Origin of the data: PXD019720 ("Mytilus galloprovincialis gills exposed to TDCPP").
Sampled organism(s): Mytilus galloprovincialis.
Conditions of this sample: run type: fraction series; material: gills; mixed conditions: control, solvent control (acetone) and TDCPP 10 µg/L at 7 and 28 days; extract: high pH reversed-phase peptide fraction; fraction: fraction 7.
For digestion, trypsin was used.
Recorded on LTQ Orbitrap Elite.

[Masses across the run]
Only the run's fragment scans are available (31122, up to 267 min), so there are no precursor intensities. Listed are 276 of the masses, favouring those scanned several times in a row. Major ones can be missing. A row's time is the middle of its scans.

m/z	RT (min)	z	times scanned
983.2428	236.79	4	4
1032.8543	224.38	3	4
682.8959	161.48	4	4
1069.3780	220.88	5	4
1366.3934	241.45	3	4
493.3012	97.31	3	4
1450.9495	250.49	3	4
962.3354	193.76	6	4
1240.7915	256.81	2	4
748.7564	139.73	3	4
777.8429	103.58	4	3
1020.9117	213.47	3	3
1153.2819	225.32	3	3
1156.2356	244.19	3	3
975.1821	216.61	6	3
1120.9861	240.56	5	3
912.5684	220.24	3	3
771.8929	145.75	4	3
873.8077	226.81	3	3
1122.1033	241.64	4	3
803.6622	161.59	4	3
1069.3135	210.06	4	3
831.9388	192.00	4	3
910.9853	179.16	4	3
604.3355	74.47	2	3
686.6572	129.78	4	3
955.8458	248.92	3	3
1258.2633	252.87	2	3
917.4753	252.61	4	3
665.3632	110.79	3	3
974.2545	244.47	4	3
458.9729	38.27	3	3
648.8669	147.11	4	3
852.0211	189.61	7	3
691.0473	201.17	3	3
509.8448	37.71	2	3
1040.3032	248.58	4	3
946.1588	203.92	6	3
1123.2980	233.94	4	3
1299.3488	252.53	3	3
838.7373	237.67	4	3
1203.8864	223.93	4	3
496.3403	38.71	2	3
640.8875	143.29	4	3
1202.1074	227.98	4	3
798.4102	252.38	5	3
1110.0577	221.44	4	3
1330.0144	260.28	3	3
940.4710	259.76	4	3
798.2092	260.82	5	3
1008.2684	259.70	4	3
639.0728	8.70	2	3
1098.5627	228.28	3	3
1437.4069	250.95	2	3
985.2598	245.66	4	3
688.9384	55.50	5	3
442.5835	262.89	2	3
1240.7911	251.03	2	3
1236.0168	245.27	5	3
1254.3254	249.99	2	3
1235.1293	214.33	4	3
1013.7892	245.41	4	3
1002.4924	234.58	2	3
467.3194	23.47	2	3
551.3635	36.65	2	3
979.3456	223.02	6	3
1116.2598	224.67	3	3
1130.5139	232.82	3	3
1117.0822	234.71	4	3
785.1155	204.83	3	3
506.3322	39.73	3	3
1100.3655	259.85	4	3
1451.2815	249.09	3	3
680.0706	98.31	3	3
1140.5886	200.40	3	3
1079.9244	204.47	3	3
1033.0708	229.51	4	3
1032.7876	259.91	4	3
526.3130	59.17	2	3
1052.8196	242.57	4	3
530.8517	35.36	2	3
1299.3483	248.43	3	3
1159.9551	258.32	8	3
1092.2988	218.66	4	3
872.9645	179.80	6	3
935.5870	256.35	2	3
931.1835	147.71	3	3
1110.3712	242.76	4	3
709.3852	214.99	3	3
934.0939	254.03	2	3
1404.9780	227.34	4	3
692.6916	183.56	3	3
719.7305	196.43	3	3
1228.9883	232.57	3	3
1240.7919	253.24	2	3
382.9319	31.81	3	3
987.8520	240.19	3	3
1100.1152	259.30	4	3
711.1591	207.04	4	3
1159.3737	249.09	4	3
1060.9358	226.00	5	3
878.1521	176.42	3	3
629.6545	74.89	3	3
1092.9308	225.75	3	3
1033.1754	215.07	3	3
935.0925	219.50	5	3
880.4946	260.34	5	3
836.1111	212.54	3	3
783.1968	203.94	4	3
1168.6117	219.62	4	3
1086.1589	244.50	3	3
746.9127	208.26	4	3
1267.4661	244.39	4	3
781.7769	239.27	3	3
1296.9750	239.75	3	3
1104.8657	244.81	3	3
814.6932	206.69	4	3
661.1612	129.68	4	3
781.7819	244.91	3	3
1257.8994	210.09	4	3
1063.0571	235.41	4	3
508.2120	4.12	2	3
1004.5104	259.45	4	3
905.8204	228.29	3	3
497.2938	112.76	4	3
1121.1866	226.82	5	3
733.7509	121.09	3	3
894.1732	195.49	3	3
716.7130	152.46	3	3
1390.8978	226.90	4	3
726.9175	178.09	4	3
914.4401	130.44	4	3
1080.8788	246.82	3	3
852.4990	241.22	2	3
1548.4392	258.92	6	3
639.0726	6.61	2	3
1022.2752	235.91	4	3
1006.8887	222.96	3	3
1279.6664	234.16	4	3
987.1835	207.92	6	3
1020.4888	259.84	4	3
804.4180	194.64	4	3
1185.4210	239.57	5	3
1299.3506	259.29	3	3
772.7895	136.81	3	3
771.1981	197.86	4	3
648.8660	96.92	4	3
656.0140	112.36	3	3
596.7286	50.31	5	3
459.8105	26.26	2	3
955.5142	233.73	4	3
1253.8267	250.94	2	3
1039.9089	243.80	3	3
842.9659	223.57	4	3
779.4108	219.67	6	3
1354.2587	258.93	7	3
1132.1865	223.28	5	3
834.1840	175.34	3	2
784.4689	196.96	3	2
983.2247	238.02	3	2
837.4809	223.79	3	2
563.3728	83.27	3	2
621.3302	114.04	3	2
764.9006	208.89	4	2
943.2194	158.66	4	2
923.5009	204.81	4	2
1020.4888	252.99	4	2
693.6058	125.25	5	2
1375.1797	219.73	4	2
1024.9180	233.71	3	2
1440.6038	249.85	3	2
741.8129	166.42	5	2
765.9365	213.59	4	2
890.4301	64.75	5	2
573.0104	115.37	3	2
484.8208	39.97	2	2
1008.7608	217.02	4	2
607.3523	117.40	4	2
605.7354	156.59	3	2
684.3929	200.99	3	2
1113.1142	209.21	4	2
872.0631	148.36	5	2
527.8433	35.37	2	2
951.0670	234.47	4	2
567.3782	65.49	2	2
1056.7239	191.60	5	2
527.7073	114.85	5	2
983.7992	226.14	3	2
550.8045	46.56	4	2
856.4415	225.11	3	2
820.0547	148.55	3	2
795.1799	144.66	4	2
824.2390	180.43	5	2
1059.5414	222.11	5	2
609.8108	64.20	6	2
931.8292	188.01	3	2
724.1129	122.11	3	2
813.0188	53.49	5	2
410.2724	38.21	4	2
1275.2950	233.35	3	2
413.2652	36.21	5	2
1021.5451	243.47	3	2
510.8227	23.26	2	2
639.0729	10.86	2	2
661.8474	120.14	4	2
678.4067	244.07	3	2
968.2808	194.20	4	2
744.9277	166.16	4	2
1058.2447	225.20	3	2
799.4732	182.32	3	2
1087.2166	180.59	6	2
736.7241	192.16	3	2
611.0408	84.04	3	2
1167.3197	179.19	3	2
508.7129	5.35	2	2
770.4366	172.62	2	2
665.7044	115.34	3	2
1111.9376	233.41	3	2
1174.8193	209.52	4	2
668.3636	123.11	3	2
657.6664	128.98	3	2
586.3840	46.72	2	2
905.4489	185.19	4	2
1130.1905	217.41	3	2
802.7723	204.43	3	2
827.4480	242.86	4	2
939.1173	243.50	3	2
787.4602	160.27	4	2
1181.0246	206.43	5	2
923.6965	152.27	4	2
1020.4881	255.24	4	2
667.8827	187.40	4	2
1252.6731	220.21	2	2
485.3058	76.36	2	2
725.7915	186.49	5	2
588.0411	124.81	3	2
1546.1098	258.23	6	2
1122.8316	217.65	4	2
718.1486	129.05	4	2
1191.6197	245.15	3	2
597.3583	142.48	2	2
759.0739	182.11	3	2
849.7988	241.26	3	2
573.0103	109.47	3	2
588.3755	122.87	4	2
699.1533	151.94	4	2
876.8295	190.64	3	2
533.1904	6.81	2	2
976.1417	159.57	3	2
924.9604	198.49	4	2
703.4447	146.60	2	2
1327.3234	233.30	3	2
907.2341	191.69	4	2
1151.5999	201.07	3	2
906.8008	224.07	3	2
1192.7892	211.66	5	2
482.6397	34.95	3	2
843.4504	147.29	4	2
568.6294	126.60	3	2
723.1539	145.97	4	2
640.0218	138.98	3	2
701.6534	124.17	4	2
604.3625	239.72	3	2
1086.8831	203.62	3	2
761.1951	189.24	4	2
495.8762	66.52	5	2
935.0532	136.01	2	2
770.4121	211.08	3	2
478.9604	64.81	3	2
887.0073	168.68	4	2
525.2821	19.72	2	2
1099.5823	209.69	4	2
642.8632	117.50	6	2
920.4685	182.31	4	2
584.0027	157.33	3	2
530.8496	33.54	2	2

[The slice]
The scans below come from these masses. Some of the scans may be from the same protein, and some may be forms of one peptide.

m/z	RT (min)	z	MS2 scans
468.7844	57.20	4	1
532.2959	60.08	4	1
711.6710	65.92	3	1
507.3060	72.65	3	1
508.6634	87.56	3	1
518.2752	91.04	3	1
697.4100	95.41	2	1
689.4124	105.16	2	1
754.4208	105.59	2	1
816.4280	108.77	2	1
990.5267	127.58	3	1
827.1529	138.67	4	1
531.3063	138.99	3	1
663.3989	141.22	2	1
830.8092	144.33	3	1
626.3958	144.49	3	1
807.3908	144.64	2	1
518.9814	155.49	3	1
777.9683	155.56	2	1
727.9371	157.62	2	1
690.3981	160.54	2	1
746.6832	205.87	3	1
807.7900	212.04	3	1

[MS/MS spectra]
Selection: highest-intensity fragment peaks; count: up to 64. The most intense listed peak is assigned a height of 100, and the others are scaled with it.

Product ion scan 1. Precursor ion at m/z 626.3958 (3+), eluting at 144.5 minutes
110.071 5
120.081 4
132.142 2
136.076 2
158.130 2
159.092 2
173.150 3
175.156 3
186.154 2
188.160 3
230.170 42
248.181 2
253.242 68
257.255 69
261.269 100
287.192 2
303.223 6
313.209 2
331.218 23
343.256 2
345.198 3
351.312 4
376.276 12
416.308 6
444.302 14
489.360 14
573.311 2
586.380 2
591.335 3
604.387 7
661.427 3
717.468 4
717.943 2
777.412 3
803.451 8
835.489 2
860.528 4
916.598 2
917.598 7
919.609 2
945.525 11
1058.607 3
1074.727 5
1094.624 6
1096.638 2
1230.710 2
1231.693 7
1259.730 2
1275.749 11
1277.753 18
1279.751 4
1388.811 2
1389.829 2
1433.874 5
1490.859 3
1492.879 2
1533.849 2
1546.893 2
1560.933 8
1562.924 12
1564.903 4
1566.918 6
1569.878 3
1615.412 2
Annotation:
- Imm-F, 120.081
- tag ion, 230.170
- a(1), 303.223
- b(1), 331.218
- y(1), 376.276
- a(2), 416.308
- b(2), 444.302
- y(2), 489.360
- y(3)-H2O, 586.380
- y(3), 604.387
- y(4), 717.468
- b(5), 803.451
- y(5), 1074.727
- b(8), 1388.811
- y(8), 1433.874
Best hit: (tmt)-TIPFDK(tmt)LDIK(tmt) 99%

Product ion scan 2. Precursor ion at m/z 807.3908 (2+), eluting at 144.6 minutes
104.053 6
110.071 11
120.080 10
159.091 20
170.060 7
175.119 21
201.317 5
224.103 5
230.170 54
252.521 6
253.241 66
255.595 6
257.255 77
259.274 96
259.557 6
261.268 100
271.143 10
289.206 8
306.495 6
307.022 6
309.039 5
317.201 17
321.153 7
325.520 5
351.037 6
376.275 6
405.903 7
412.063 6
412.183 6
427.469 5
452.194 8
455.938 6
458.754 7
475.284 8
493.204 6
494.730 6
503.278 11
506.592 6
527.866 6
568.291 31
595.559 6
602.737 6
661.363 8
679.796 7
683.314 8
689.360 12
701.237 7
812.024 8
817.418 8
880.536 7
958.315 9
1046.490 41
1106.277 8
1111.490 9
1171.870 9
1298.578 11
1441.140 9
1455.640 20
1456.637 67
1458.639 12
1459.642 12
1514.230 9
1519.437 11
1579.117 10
Annotation:
- Imm-M, 104.053
- Imm-W, 159.091
- y(1), 175.119
- tag ion, 230.170
- a(1), 289.206
- b(1), 317.201
- y(2)-NH3, 321.153
- y(3)-NH3, 452.194
- a(2), 475.284
- b(2), 503.278
- y(4), 568.291
- a(3), 661.363
- y(5), 683.314
- b(3), 689.360
- b(4), 817.418
- b(6), 1046.490
- y(8), 1111.490
Best hit: (tmt)-SWWQNDVMYR 99%

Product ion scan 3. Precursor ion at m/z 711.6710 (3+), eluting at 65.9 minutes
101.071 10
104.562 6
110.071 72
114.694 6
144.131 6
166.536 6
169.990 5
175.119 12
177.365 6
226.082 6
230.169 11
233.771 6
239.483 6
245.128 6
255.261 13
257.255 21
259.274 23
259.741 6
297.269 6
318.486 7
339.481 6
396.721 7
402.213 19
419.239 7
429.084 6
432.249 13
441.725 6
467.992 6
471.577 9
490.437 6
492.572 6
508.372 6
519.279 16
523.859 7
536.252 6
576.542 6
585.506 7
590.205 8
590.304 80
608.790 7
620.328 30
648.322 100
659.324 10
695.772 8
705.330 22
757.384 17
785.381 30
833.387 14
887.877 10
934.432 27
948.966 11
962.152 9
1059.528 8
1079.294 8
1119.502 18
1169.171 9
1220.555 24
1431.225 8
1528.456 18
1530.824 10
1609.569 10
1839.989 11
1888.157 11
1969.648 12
Annotation:
- Imm-Q, 101.071
- Imm-H, 110.071
- y(1), 175.119
- tag ion, 230.169
- int(PF), 245.128
- y(3)-NH3, 402.213
- y(3), 419.239
- b(2), 432.249
- b(3), 519.279
- b(8)^2+, 536.252
- y(5), 590.304
- a(4), 620.328
- b(4), 648.322
- y(6), 705.330
- a(5), 757.384
- b(5), 785.381
- y(7), 833.387
- y(8), 934.432
- y(10), 1119.502
- y(11), 1220.555
Best hit: (tmt)-MASEHQTGQTQN(deam)GNPFR 99%

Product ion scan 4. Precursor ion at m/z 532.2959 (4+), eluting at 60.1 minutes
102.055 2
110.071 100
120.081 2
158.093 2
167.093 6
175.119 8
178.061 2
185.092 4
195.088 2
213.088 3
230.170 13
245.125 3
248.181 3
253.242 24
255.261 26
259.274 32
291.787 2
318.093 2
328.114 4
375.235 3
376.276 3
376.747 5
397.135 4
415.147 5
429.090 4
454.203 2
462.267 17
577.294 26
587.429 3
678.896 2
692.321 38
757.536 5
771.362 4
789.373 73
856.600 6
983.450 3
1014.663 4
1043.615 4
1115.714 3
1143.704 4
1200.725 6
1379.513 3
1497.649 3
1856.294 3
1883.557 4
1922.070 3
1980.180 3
Annotation:
- Imm-E, 102.055
- Imm-H, 110.071
- y(1)-NH3, 158.093
- int(GH-CO), 167.093
- y(1), 175.119
- int(PD-CO), 185.092
- int(GH), 195.088
- int(PD), 213.088
- tag ion, 230.170
- y(2)-NH3, 245.125
- int(DDS), 318.093
- int(PDD), 328.114
- y(3), 375.235
- int(PDDS), 415.147
- y(4), 462.267
- y(5), 577.294
- b(1), 587.429
- y(6), 692.321
- b(3), 757.536
- y(7)-H2O, 771.362
- y(7), 789.373
- b(4), 856.600
- y(9), 983.450
- b(6), 1014.663
- a(7), 1115.714
- b(7), 1143.704
- b(8), 1200.725
Best hit: (tmt)-K(tmt)AVVASEGHPDDSLSR 99%

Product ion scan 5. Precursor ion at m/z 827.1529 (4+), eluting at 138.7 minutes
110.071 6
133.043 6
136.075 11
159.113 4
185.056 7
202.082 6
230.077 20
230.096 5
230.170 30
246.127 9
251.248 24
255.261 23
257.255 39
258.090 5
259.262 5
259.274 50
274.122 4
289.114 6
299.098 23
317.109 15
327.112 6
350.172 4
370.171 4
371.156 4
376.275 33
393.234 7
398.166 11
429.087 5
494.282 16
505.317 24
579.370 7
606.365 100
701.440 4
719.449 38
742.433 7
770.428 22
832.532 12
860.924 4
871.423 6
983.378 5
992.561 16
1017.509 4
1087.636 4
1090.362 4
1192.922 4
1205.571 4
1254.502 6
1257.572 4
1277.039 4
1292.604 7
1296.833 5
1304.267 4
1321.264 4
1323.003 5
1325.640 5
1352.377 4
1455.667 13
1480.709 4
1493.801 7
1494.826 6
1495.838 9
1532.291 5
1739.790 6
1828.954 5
Annotation:
- Imm-H, 110.071
- Imm-C(cam), 133.043
- Imm-Y, 136.075
- a(2), 202.082
- b(2), 230.077
- int(PC(cam)-CO), 230.096
- tag ion, 230.170
- int(C(cam)L-CO), 246.127
- int(PC(cam)), 258.090
- int(C(cam)L), 274.122
- a(3), 289.114
- b(3)-H2O, 299.098
- b(3), 317.109
- int(SVY), 350.172
- y(1), 376.275
- b(4)-H2O, 398.166
- y(2), 505.317
- y(3), 606.365
- y(4)-H2O, 701.440
- y(4), 719.449
- y(5), 832.532
- y(6), 992.561
- b(13), 1739.790
Best hit: DNSVYSTSFHDK(tmt)EMPC(cam)SVC(cam)LITEK(tmt) 90%

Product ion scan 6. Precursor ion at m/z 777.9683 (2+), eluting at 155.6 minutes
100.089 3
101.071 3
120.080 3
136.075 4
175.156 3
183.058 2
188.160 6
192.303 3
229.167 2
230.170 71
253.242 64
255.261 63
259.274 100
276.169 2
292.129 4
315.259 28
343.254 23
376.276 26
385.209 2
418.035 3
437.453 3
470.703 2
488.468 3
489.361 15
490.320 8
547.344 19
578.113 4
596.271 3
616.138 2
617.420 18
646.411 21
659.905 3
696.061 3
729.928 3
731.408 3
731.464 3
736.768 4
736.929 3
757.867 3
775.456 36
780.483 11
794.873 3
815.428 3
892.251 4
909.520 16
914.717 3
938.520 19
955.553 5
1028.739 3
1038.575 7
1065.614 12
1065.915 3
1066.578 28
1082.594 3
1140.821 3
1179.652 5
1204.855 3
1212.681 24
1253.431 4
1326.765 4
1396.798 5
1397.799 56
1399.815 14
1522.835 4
Annotation:
- Imm-Q, 101.071
- Imm-F, 120.080
- Imm-Y, 136.075
- tag ion, 230.170
- a(1), 315.259
- b(1), 343.254
- y(1), 376.276
- y(2), 489.361
- b(2), 490.320
- b(3), 547.344
- y(3), 617.420
- b(4), 646.411
- b(5), 775.456
- y(4), 780.483
- y(5), 909.520
- b(6), 938.520
- a(7), 1038.575
- y(7), 1065.614
- b(7), 1066.578
- b(8), 1179.652
- y(8), 1212.681
Best hit: (tmt)-IFGVEYQIK(tmt) 99%

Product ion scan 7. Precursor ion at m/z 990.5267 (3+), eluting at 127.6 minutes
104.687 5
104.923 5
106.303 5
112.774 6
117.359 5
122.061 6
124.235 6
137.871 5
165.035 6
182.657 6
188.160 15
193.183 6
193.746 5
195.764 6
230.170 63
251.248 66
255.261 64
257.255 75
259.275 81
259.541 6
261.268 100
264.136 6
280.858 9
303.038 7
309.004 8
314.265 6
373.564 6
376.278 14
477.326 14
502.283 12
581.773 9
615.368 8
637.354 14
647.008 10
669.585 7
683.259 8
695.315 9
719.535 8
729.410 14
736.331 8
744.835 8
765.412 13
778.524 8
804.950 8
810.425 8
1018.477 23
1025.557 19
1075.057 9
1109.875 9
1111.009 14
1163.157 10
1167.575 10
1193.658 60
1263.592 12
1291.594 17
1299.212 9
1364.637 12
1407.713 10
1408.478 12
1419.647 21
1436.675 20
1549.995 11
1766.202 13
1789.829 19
Annotation:
- tag ion, 230.170
- y(1), 376.278
- y(2), 477.326
- b(3), 502.283
- b(4), 615.368
- y(3), 637.354
- b(5), 729.410
- y(4), 765.412
- b(7), 1018.477
- y(6), 1025.557
- y(8), 1193.658
- b(9), 1291.594
- b(10), 1419.647
Best hit: (tmt)-GTNLNC(cam)ELC(cam)QK(tmt)PAFIQC(cam)TK(tmt) 99%

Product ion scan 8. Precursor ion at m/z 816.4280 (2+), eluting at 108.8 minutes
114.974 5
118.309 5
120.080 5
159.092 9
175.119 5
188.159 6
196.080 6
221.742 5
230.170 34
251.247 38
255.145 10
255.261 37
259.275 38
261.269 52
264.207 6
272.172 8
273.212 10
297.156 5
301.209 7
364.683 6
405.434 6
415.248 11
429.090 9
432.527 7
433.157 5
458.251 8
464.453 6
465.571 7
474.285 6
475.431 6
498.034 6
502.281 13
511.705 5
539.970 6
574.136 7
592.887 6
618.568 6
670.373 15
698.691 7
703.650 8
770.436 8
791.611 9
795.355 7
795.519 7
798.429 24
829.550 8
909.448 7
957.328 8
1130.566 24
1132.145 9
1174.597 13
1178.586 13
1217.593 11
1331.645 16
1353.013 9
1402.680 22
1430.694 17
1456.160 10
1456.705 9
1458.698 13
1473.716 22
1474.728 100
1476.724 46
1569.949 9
Annotation:
- Imm-F, 120.080
- Imm-W, 159.092
- y(1), 175.119
- tag ion, 230.170
- y(2)-NH3, 255.145
- y(2), 272.172
- a(1), 273.212
- int(PAQ), 297.156
- b(1), 301.209
- b(2), 415.248
- y(3), 458.251
- a(3), 474.285
- b(3), 502.281
- b(5), 670.373
- a(6), 770.436
- b(6), 798.429
- y(9), 1130.566
- b(9), 1174.597
- y(10), 1217.593
- y(11), 1331.645
Best hit: (tmt)-ANSPAQFQTWPR 99%

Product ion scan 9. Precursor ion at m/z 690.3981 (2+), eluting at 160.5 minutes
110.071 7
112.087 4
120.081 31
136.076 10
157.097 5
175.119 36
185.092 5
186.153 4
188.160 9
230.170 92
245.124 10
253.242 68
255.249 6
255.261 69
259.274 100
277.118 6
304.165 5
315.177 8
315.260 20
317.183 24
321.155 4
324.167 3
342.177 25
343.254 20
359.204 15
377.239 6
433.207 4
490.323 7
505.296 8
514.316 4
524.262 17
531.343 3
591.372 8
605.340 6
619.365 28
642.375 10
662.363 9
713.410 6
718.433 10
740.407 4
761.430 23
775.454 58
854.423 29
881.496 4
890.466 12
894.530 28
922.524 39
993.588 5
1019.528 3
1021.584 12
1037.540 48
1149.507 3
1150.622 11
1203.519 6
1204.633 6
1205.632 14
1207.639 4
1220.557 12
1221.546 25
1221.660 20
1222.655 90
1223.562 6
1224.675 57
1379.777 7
Annotation:
- Imm-R-NH3, 112.087
- Imm-F, 120.081
- y(1), 175.119
- tag ion, 230.170
- y(2)-NH3, 245.124
- int(VGF), 304.165
- a(1), 315.260
- y(3)-NH3, 342.177
- b(1), 343.254
- y(3), 359.204
- int(FEVG), 433.207
- b(2), 490.323
- a(3), 591.372
- y(5), 605.340
- b(3), 619.365
- y(6), 662.363
- b(4), 718.433
- y(7), 761.430
- b(5), 775.454
- y(8), 890.466
- a(6), 894.530
- b(6), 922.524
- y(9)-H2O, 1019.528
- b(7), 1021.584
- y(9), 1037.540
Best hit: (tmt)-IFEVGFVPSR 99%

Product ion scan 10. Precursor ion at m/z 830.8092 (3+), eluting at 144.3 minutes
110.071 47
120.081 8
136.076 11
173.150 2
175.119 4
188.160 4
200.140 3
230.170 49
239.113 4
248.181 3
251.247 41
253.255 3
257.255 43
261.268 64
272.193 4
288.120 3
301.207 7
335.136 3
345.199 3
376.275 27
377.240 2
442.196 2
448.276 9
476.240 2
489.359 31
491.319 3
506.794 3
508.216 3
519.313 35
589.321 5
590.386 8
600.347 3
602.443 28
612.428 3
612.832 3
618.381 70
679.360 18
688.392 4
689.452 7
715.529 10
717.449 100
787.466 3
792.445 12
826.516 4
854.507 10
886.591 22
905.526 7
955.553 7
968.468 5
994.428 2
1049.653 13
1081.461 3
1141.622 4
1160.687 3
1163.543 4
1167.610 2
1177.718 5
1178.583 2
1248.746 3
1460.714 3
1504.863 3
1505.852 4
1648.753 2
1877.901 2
Annotation:
- Imm-H, 110.071
- Imm-F, 120.081
- Imm-Y, 136.076
- tag ion, 230.170
- int(HT), 239.113
- int(TGE), 288.120
- b(1), 301.207
- int(YGN), 335.136
- y(1), 376.275
- b(2), 448.276
- y(2), 489.359
- a(3), 491.319
- b(8)^2+, 506.794
- b(3), 519.313
- a(4), 590.386
- y(3), 602.443
- b(10)-H2O^2+, 612.832
- b(4), 618.381
- a(5), 689.452
- y(4), 715.529
- b(5), 717.449
- a(6), 826.516
- b(6), 854.507
- y(6), 886.591
- b(7), 955.553
- y(7), 1049.653
- b(9), 1141.622
- y(8)-NH3, 1160.687
- y(8), 1177.718
- y(9), 1248.746
Best hit: (tmt)-AFAVVHTGETAQYGNIILK(tmt) 99%

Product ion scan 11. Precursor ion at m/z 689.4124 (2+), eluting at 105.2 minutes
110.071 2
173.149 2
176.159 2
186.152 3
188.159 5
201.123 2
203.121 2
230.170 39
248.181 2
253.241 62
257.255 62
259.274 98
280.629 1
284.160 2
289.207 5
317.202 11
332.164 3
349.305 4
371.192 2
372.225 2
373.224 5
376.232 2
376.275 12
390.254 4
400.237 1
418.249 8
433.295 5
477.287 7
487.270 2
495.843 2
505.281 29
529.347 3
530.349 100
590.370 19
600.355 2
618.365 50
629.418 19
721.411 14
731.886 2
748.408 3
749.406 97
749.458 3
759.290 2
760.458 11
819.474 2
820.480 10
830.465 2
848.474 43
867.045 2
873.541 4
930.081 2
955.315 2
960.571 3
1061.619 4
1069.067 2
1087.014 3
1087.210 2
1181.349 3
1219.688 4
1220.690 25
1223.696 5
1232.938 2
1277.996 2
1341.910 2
Annotation:
- int(SL), 201.123
- tag ion, 230.170
- a(1), 289.207
- b(1), 317.202
- int(SLM), 332.164
- y(1), 376.275
- a(2), 390.254
- b(2)-H2O, 400.237
- b(2), 418.249
- y(2), 433.295
- a(3), 477.287
- b(3)-H2O, 487.270
- b(3), 505.281
- y(3), 530.349
- a(4), 590.370
- b(4)-H2O, 600.355
- b(4), 618.365
- y(4), 629.418
- a(5), 721.411
- b(5), 749.406
- y(5), 760.458
- a(6), 820.480
- b(6)-H2O, 830.465
- b(6), 848.474
- y(6), 873.541
- y(7), 960.571
- y(8), 1061.619
Best hit: (tmt)-STSLMVPGK(tmt) 99%

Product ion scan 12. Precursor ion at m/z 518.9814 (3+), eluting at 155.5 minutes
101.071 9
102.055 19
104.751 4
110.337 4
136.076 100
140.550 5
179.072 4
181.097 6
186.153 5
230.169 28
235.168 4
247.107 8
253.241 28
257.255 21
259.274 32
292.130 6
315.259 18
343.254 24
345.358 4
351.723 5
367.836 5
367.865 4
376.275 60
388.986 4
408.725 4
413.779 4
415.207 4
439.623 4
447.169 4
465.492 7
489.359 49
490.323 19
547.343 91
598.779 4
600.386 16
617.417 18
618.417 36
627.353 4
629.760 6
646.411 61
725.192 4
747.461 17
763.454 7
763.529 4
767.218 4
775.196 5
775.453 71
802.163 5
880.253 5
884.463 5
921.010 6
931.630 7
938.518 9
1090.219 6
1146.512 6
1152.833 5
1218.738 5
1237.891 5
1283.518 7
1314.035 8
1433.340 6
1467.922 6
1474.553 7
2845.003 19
Same neutral mass as scan 6, in a different charge state and at about the same time. Shared peaks include that scan's b(2), b(3), b(4), b(5), b(6), y(1), y(2) and y(3).
Annotation:
- Imm-Q, 101.071
- Imm-E, 102.055
- Imm-Y, 136.076
- tag ion, 230.169
- int(YQ), 292.130
- a(1), 315.259
- b(1), 343.254
- y(1), 376.275
- y(2), 489.359
- b(2), 490.323
- b(3), 547.343
- y(3)-NH3, 600.386
- y(3), 617.417
- a(4), 618.417
- b(4), 646.411
- a(5), 747.461
- y(4)-NH3, 763.454
- b(5), 775.453
- b(6), 938.518
Best hit: (tmt)-IFGVEYQIK(tmt) 99%

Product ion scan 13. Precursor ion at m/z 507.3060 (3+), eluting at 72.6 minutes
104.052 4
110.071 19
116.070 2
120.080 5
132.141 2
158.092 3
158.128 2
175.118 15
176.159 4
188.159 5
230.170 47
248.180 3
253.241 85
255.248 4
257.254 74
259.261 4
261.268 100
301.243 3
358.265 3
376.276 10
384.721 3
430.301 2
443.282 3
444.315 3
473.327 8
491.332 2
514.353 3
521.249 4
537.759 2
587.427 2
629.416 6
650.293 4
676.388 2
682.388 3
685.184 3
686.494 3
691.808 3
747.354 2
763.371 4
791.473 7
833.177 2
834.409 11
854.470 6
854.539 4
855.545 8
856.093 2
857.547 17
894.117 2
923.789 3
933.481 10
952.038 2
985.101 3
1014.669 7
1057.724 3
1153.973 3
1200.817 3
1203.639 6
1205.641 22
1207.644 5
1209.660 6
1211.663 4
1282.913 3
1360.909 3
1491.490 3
Annotation:
- Imm-M, 104.052
- y(1)-NH3, 158.092
- y(1), 175.118
- tag ion, 230.170
- b(5)-H2O^2+, 491.332
- y(4), 521.249
- b(1), 587.427
- y(5), 650.293
- b(2), 686.494
- y(6), 763.371
- y(7), 834.409
- y(8), 933.481
Best hit: (tmt)-K(tmt)VALEQSMR 90%

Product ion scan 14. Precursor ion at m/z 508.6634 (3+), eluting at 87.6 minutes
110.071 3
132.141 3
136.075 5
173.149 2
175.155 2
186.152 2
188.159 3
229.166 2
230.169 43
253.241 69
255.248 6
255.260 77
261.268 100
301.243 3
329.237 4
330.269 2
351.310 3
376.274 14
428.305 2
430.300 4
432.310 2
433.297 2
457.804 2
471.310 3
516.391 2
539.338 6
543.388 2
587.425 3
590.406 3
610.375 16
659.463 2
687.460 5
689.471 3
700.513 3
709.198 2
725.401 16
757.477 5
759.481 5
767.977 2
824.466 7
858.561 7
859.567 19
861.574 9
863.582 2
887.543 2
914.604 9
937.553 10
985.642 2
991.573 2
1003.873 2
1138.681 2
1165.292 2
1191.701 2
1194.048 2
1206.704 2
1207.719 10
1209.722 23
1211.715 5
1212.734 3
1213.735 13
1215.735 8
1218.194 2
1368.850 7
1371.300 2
Annotation:
- Imm-Y, 136.075
- tag ion, 230.169
- y(1), 376.274
- b(4)^2+, 457.804
- y(2), 539.338
- b(1), 587.425
- y(3), 610.375
- b(2), 700.513
- y(4), 725.401
- y(5), 824.466
- b(4), 914.604
- y(6), 937.553
- b(5), 985.642
Best hit: (tmt)-K(tmt)LVDAYK(tmt) 99%

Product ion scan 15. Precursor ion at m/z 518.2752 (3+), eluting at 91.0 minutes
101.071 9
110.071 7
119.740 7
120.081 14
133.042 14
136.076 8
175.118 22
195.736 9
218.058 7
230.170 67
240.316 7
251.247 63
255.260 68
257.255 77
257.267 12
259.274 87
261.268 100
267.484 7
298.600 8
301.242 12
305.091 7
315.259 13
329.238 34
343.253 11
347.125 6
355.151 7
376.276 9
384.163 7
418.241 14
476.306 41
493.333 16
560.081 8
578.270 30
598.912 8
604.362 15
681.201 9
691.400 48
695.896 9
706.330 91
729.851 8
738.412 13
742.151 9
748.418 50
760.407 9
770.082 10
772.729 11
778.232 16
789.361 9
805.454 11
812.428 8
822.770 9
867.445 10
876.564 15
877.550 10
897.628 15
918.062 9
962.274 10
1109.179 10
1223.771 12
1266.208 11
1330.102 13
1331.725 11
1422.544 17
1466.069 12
Annotation:
- Imm-Q, 101.071
- Imm-F, 120.081
- Imm-C(cam), 133.042
- y(1), 175.118
- tag ion, 230.170
- a(1), 301.242
- int(C(cam)GS), 305.091
- b(1), 329.238
- y(4), 418.241
- b(2), 476.306
- y(5), 578.270
- b(3), 604.362
- b(4), 691.400
- y(7), 706.330
- b(5), 748.418
Best hit: (tmt)-VFQSGVGAC(cam)GSVR 99%

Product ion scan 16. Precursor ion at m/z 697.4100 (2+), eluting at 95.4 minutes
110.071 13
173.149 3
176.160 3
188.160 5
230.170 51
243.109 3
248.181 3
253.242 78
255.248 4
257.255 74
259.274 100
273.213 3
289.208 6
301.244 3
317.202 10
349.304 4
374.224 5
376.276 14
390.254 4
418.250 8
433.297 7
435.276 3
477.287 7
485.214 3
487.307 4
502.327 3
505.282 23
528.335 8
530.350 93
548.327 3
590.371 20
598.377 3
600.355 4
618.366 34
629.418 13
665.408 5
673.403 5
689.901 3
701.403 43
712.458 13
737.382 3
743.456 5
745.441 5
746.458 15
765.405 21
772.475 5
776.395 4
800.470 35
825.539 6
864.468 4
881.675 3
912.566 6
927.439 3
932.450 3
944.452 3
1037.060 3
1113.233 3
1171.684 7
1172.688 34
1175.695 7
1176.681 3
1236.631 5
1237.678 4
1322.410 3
Compared with scan 11, the neutral mass is about 16.00 Da heavier. Shared peaks include that scan's b(1), b(2), b(3), b(4), y(1), y(2), y(3) and y(4). Shifted by that mass: that scan's b(5) to 765.405, b(6) to 864.468.
Annotation:
- tag ion, 230.170
- a(1), 289.208
- b(1), 317.202
- y(1), 376.276
- a(2), 390.254
- b(2), 418.250
- y(2), 433.297
- a(3), 477.287
- b(3), 505.282
- y(3), 530.350
- a(4), 590.371
- b(4)-H2O, 600.355
- b(4), 618.366
- y(4), 629.418
- precursor-CH4SO^2+, 665.408
- b(5)-CH4SO, 701.403
- y(5)-CH4SO, 712.458
- b(5), 765.405
- b(6)-CH4SO, 800.470
- y(6)-CH4SO, 825.539
- b(6), 864.468
- y(7)-CH4SO, 912.566
Best hit: (tmt)-STSLM(ox)VPGK(tmt) 99%

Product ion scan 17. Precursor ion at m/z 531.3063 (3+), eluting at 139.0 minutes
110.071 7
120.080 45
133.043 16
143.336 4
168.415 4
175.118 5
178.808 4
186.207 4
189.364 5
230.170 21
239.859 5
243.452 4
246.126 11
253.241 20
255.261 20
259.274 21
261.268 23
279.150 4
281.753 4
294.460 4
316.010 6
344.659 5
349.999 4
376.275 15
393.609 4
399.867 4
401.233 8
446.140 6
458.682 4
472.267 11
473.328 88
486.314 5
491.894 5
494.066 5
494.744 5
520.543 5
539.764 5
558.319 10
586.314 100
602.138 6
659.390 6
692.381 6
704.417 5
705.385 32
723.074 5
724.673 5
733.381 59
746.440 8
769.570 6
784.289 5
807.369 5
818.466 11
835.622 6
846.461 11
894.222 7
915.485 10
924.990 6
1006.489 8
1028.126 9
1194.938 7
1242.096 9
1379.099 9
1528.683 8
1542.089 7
Annotation:
- Imm-F, 120.080
- Imm-C(cam), 133.043
- tag ion, 230.170
- y(1), 376.275
- b(3), 401.233
- b(4), 472.267
- y(2), 473.328
- a(5), 558.319
- b(5), 586.314
- a(6), 705.385
- b(6), 733.381
- y(4), 746.440
- a(7), 818.466
- b(7), 846.461
- b(8), 1006.489
Best hit: (tmt)-GGGANFLC(cam)LPK(tmt) 99%

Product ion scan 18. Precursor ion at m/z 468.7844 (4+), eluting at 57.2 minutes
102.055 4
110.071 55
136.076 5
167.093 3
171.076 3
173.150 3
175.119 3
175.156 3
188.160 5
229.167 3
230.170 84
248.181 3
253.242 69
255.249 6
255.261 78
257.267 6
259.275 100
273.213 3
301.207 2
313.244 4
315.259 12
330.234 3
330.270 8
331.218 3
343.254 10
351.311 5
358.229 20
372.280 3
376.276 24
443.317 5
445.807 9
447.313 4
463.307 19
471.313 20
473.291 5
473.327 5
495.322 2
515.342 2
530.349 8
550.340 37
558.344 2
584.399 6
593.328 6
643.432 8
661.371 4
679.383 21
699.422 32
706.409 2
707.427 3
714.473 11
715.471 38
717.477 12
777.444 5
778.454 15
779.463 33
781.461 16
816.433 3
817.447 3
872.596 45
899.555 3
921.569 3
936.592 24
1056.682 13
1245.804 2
Annotation:
- Imm-E, 102.055
- Imm-H, 110.071
- tag ion, 230.170
- a(1), 330.234
- b(1), 358.229
- y(1), 376.276
- a(2), 443.317
- y(2), 463.307
- b(2), 471.313
- y(3), 550.340
- b(3), 584.399
- y(4)-H2O, 661.371
- y(4), 679.383
- b(4), 699.422
- b(5), 1056.682
Best hit: (tmt)-QIIDK(tmt)HESSK(tmt) 99%

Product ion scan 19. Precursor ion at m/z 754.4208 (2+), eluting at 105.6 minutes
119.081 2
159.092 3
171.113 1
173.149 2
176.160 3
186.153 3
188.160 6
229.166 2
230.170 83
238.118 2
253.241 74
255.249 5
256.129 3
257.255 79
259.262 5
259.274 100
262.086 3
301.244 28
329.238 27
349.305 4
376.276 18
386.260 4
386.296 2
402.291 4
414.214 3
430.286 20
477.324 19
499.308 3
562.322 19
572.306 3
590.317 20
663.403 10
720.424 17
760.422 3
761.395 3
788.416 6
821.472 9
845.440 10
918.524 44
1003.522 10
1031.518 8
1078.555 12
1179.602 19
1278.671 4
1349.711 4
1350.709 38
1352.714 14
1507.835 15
Annotation:
- Imm-W, 159.092
- tag ion, 230.170
- int(PTG-H2O), 238.118
- int(PTG), 256.129
- a(1), 301.244
- b(1), 329.238
- y(1), 376.276
- a(2), 402.291
- b(2), 430.286
- y(2), 477.324
- a(3), 562.322
- b(3)-H2O, 572.306
- b(3), 590.317
- y(3), 663.403
- y(4), 720.424
- a(5), 760.422
- b(5), 788.416
- y(5), 821.472
- b(6), 845.440
- y(6), 918.524
- a(7), 1003.522
- b(7), 1031.518
- y(7), 1078.555
- y(8), 1179.602
- precursor, 1507.835
Best hit: (tmt)-VTC(cam)PTGWTK(tmt) 99%

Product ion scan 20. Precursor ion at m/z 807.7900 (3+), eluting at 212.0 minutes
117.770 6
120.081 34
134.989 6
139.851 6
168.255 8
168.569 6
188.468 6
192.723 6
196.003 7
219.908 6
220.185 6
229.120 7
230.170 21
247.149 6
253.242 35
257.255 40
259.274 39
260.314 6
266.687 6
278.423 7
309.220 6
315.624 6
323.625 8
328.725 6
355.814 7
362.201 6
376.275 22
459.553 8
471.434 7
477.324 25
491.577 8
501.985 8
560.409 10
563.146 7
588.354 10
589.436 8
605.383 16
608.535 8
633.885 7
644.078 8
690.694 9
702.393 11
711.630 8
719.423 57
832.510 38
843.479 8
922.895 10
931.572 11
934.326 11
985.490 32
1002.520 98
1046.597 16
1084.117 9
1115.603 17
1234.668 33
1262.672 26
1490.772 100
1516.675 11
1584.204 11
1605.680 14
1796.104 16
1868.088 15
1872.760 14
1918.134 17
Annotation:
- Imm-F, 120.081
- int(DI), 229.120
- tag ion, 230.170
- b(5)-NH3^2+, 362.201
- y(1), 376.275
- y(2), 477.324
- y(3)-NH3, 588.354
- y(3), 605.383
- y(4)-NH3, 702.393
- y(4), 719.423
- y(5), 832.510
- y(6), 931.572
- b(7)-NH3, 985.490
- b(7), 1002.520
- y(7), 1046.597
- b(8), 1115.603
- a(9), 1234.668
- b(9), 1262.672
- b(11), 1490.772
Best hit: (tmt)-RGPEAFDIFLDVLNQTK(tmt) 99%

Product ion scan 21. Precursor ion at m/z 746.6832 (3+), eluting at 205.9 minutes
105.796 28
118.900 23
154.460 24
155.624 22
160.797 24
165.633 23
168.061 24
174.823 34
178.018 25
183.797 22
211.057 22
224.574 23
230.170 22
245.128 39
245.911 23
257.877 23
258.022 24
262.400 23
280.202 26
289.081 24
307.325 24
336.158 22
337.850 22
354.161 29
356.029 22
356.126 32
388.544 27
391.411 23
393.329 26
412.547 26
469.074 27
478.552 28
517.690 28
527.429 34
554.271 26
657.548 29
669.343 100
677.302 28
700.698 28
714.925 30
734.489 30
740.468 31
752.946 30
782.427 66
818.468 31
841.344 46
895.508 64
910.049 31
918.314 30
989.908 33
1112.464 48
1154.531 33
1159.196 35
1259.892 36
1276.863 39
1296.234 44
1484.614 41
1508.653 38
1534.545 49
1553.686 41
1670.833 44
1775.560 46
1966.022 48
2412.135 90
Annotation:
- tag ion, 230.170
- b(3), 669.343
- b(4), 782.427
- y(6), 841.344
- b(5), 895.508
- y(9), 1112.464
Best hit: (tmt)-FYELLC(cam)AGVDQFC(cam)C(cam)AR 90%

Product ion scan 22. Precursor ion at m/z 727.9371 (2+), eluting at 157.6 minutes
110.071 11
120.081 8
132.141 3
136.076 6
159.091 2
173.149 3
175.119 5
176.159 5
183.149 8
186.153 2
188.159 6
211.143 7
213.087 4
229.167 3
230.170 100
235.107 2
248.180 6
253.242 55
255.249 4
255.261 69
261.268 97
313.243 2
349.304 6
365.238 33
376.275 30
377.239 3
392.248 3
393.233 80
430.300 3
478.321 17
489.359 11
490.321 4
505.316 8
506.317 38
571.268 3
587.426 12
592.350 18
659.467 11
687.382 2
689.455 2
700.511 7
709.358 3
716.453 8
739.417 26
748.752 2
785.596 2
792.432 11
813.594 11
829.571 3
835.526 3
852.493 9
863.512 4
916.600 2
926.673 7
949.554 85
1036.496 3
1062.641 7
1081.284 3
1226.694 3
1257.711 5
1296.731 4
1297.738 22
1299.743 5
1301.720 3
Annotation:
- Imm-F, 120.081
- Imm-Y, 136.076
- int(IP-CO), 183.149
- int(IP), 211.143
- tag ion, 230.170
- int(FS), 235.107
- a(1), 365.238
- y(1), 376.275
- b(1), 393.233
- a(2), 478.321
- y(2), 505.316
- b(2), 506.317
- y(3), 592.350
- b(4), 716.453
- y(4), 739.417
- y(5), 852.493
- y(6), 949.554
- y(7), 1062.641
Best hit: (tmt)-YIPLFSEK(tmt) 99%

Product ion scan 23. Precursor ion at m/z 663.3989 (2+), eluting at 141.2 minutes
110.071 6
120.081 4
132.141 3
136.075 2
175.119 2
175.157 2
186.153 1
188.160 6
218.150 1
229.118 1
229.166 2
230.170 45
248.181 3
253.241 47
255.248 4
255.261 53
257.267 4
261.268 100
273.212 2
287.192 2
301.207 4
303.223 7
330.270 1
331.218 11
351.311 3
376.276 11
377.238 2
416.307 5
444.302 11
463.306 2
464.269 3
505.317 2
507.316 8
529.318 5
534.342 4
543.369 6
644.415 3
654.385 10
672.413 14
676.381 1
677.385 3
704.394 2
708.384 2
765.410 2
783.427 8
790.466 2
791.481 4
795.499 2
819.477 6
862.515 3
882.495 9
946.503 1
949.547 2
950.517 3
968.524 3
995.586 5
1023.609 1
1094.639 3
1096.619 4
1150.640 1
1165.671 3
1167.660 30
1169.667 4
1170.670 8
Annotation:
- Imm-F, 120.081
- tag ion, 230.170
- a(1), 303.223
- b(1), 331.218
- y(1), 376.276
- a(2), 416.307
- b(2), 444.302
- y(2), 507.316
- b(3), 543.369
- a(4), 644.415
- y(3), 654.385
- b(4), 672.413
- y(4)-H2O, 765.410
- y(4), 783.427
- a(5), 791.481
- b(5), 819.477
- y(5), 882.495
- b(6), 950.517
- y(6), 995.586
Best hit: (tmt)-TIVEFMK(tmt) 99%

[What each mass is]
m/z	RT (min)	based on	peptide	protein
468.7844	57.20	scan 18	(tmt)-QIIDK(tmt)HESSK(tmt)	Fucose mutarotase (A0A8B6E3F6)
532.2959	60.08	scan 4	(tmt)-K(tmt)AVVASEGHPDDSLSR	MYND-type domain-containing protein (A0A8B6FE35)
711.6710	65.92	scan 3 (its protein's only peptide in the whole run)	(tmt)-MASEHQTGQTQN(deam)GNPFR	Solute carrier family 3 (Neutral and basic amino acid transporter), member 1 (A0A8B6GU17) (rests on one peptide)
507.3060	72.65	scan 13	(tmt)-K(tmt)VALEQSMR	GH29D-like beta-sandwich domain-containing protein (A0A8B6BV77)
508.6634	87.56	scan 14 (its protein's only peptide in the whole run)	(tmt)-K(tmt)LVDAYK(tmt)	peptidylprolyl isomerase (A0A8B6EEC5) (rests on one peptide)
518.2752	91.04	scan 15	(tmt)-VFQSGVGAC(cam)GSVR	Uncharacterized protein (A0A8B6CCQ9)
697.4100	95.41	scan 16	(tmt)-STSLM(ox)VPGK(tmt)	Short-chain collagen C4-like (A0A8B6FC70)
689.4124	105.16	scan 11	(tmt)-STSLMVPGK(tmt)	Short-chain collagen C4-like (A0A8B6FC70)
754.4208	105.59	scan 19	(tmt)-VTC(cam)PTGWTK(tmt)	Short-chain collagen C4-like (A0A8B6FC70)
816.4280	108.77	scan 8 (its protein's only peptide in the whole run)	(tmt)-ANSPAQFQTWPR	Uncharacterized protein (A0A8B6EVR0) (rests on one peptide)
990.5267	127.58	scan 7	(tmt)-GTNLNC(cam)ELC(cam)QK(tmt)PAFIQC(cam)TK(tmt)	MYND-type domain-containing protein (A0A8B6FE35)
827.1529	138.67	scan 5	DNSVYSTSFHDK(tmt)EMPC(cam)SVC(cam)LITEK(tmt)	Short-chain collagen C4-like (A0A8B6FC70)
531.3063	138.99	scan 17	(tmt)-GGGANFLC(cam)LPK(tmt)	Short-chain collagen C4-like (A0A8B6FC70)
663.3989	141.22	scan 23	(tmt)-TIVEFMK(tmt)	MYND-type domain-containing protein (A0A8B6FE35)
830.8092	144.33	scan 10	(tmt)-AFAVVHTGETAQYGNIILK(tmt)	Fucose mutarotase (A0A8B6E3F6)
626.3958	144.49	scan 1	(tmt)-TIPFDK(tmt)LDIK(tmt)	Methyltransferase FkbM domain-containing protein (A0A8B6GH22)
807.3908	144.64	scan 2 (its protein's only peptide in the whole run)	(tmt)-SWWQNDVMYR	Solute carrier family 3 (Neutral and basic amino acid transporter), member 1 (A0A8B6GU17) (rests on one peptide)
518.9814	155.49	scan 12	(tmt)-IFGVEYQIK(tmt)	Short-chain collagen C4-like (A0A8B6FC70)
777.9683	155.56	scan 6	(tmt)-IFGVEYQIK(tmt)	Short-chain collagen C4-like (A0A8B6FC70)
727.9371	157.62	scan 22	(tmt)-YIPLFSEK(tmt)	Neurabin (A0A8B6DH68)
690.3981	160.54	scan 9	(tmt)-IFEVGFVPSR	GH29D-like beta-sandwich domain-containing protein (A0A8B6BV77)
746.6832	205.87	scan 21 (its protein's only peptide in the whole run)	(tmt)-FYELLC(cam)AGVDQFC(cam)C(cam)AR	Uncharacterized protein (A0A8B6BI58) (rests on one peptide)
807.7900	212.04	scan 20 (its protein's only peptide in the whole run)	(tmt)-RGPEAFDIFLDVLNQTK(tmt)	Blast:Caspase-8 (A0A8B6F139) (rests on one peptide)

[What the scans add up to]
- Scans 2 and 3: 2 peptides of Solute carrier family 3 (Neutral and basic amino acid transporter), member 1 (MGAL_10B058189, A0A8B6GU17). These scans cover residues 18-34 and 89-98 of its 607 residues.
- Scans 4, 7 and 23: 3 peptides of MYND-type domain-containing protein (MGAL_10B087247, A0A8B6FE35). These scans cover residues 11-29 and 335-357 of its 367 residues.
- Scans 5, 6, 11, 12, 16, 17 and 19: 5 peptides of Short-chain collagen C4-like (MGAL_10B013661, A0A8B6FC70). These scans cover residues 101-111 and 129-179 of its 249 residues.
- Scans 9 and 13: 2 peptides of GH29D-like beta-sandwich domain-containing protein (MGAL_10B052895, A0A8B6BV77). These scans cover residues 99-108 and 366-374 of its 655 residues.
- Scans 10 and 18: 2 peptides of Fucose mutarotase (MGAL_10B020026, A0A8B6E3F6). These scans cover residues 99-108 and 126-144 of its 149 residues.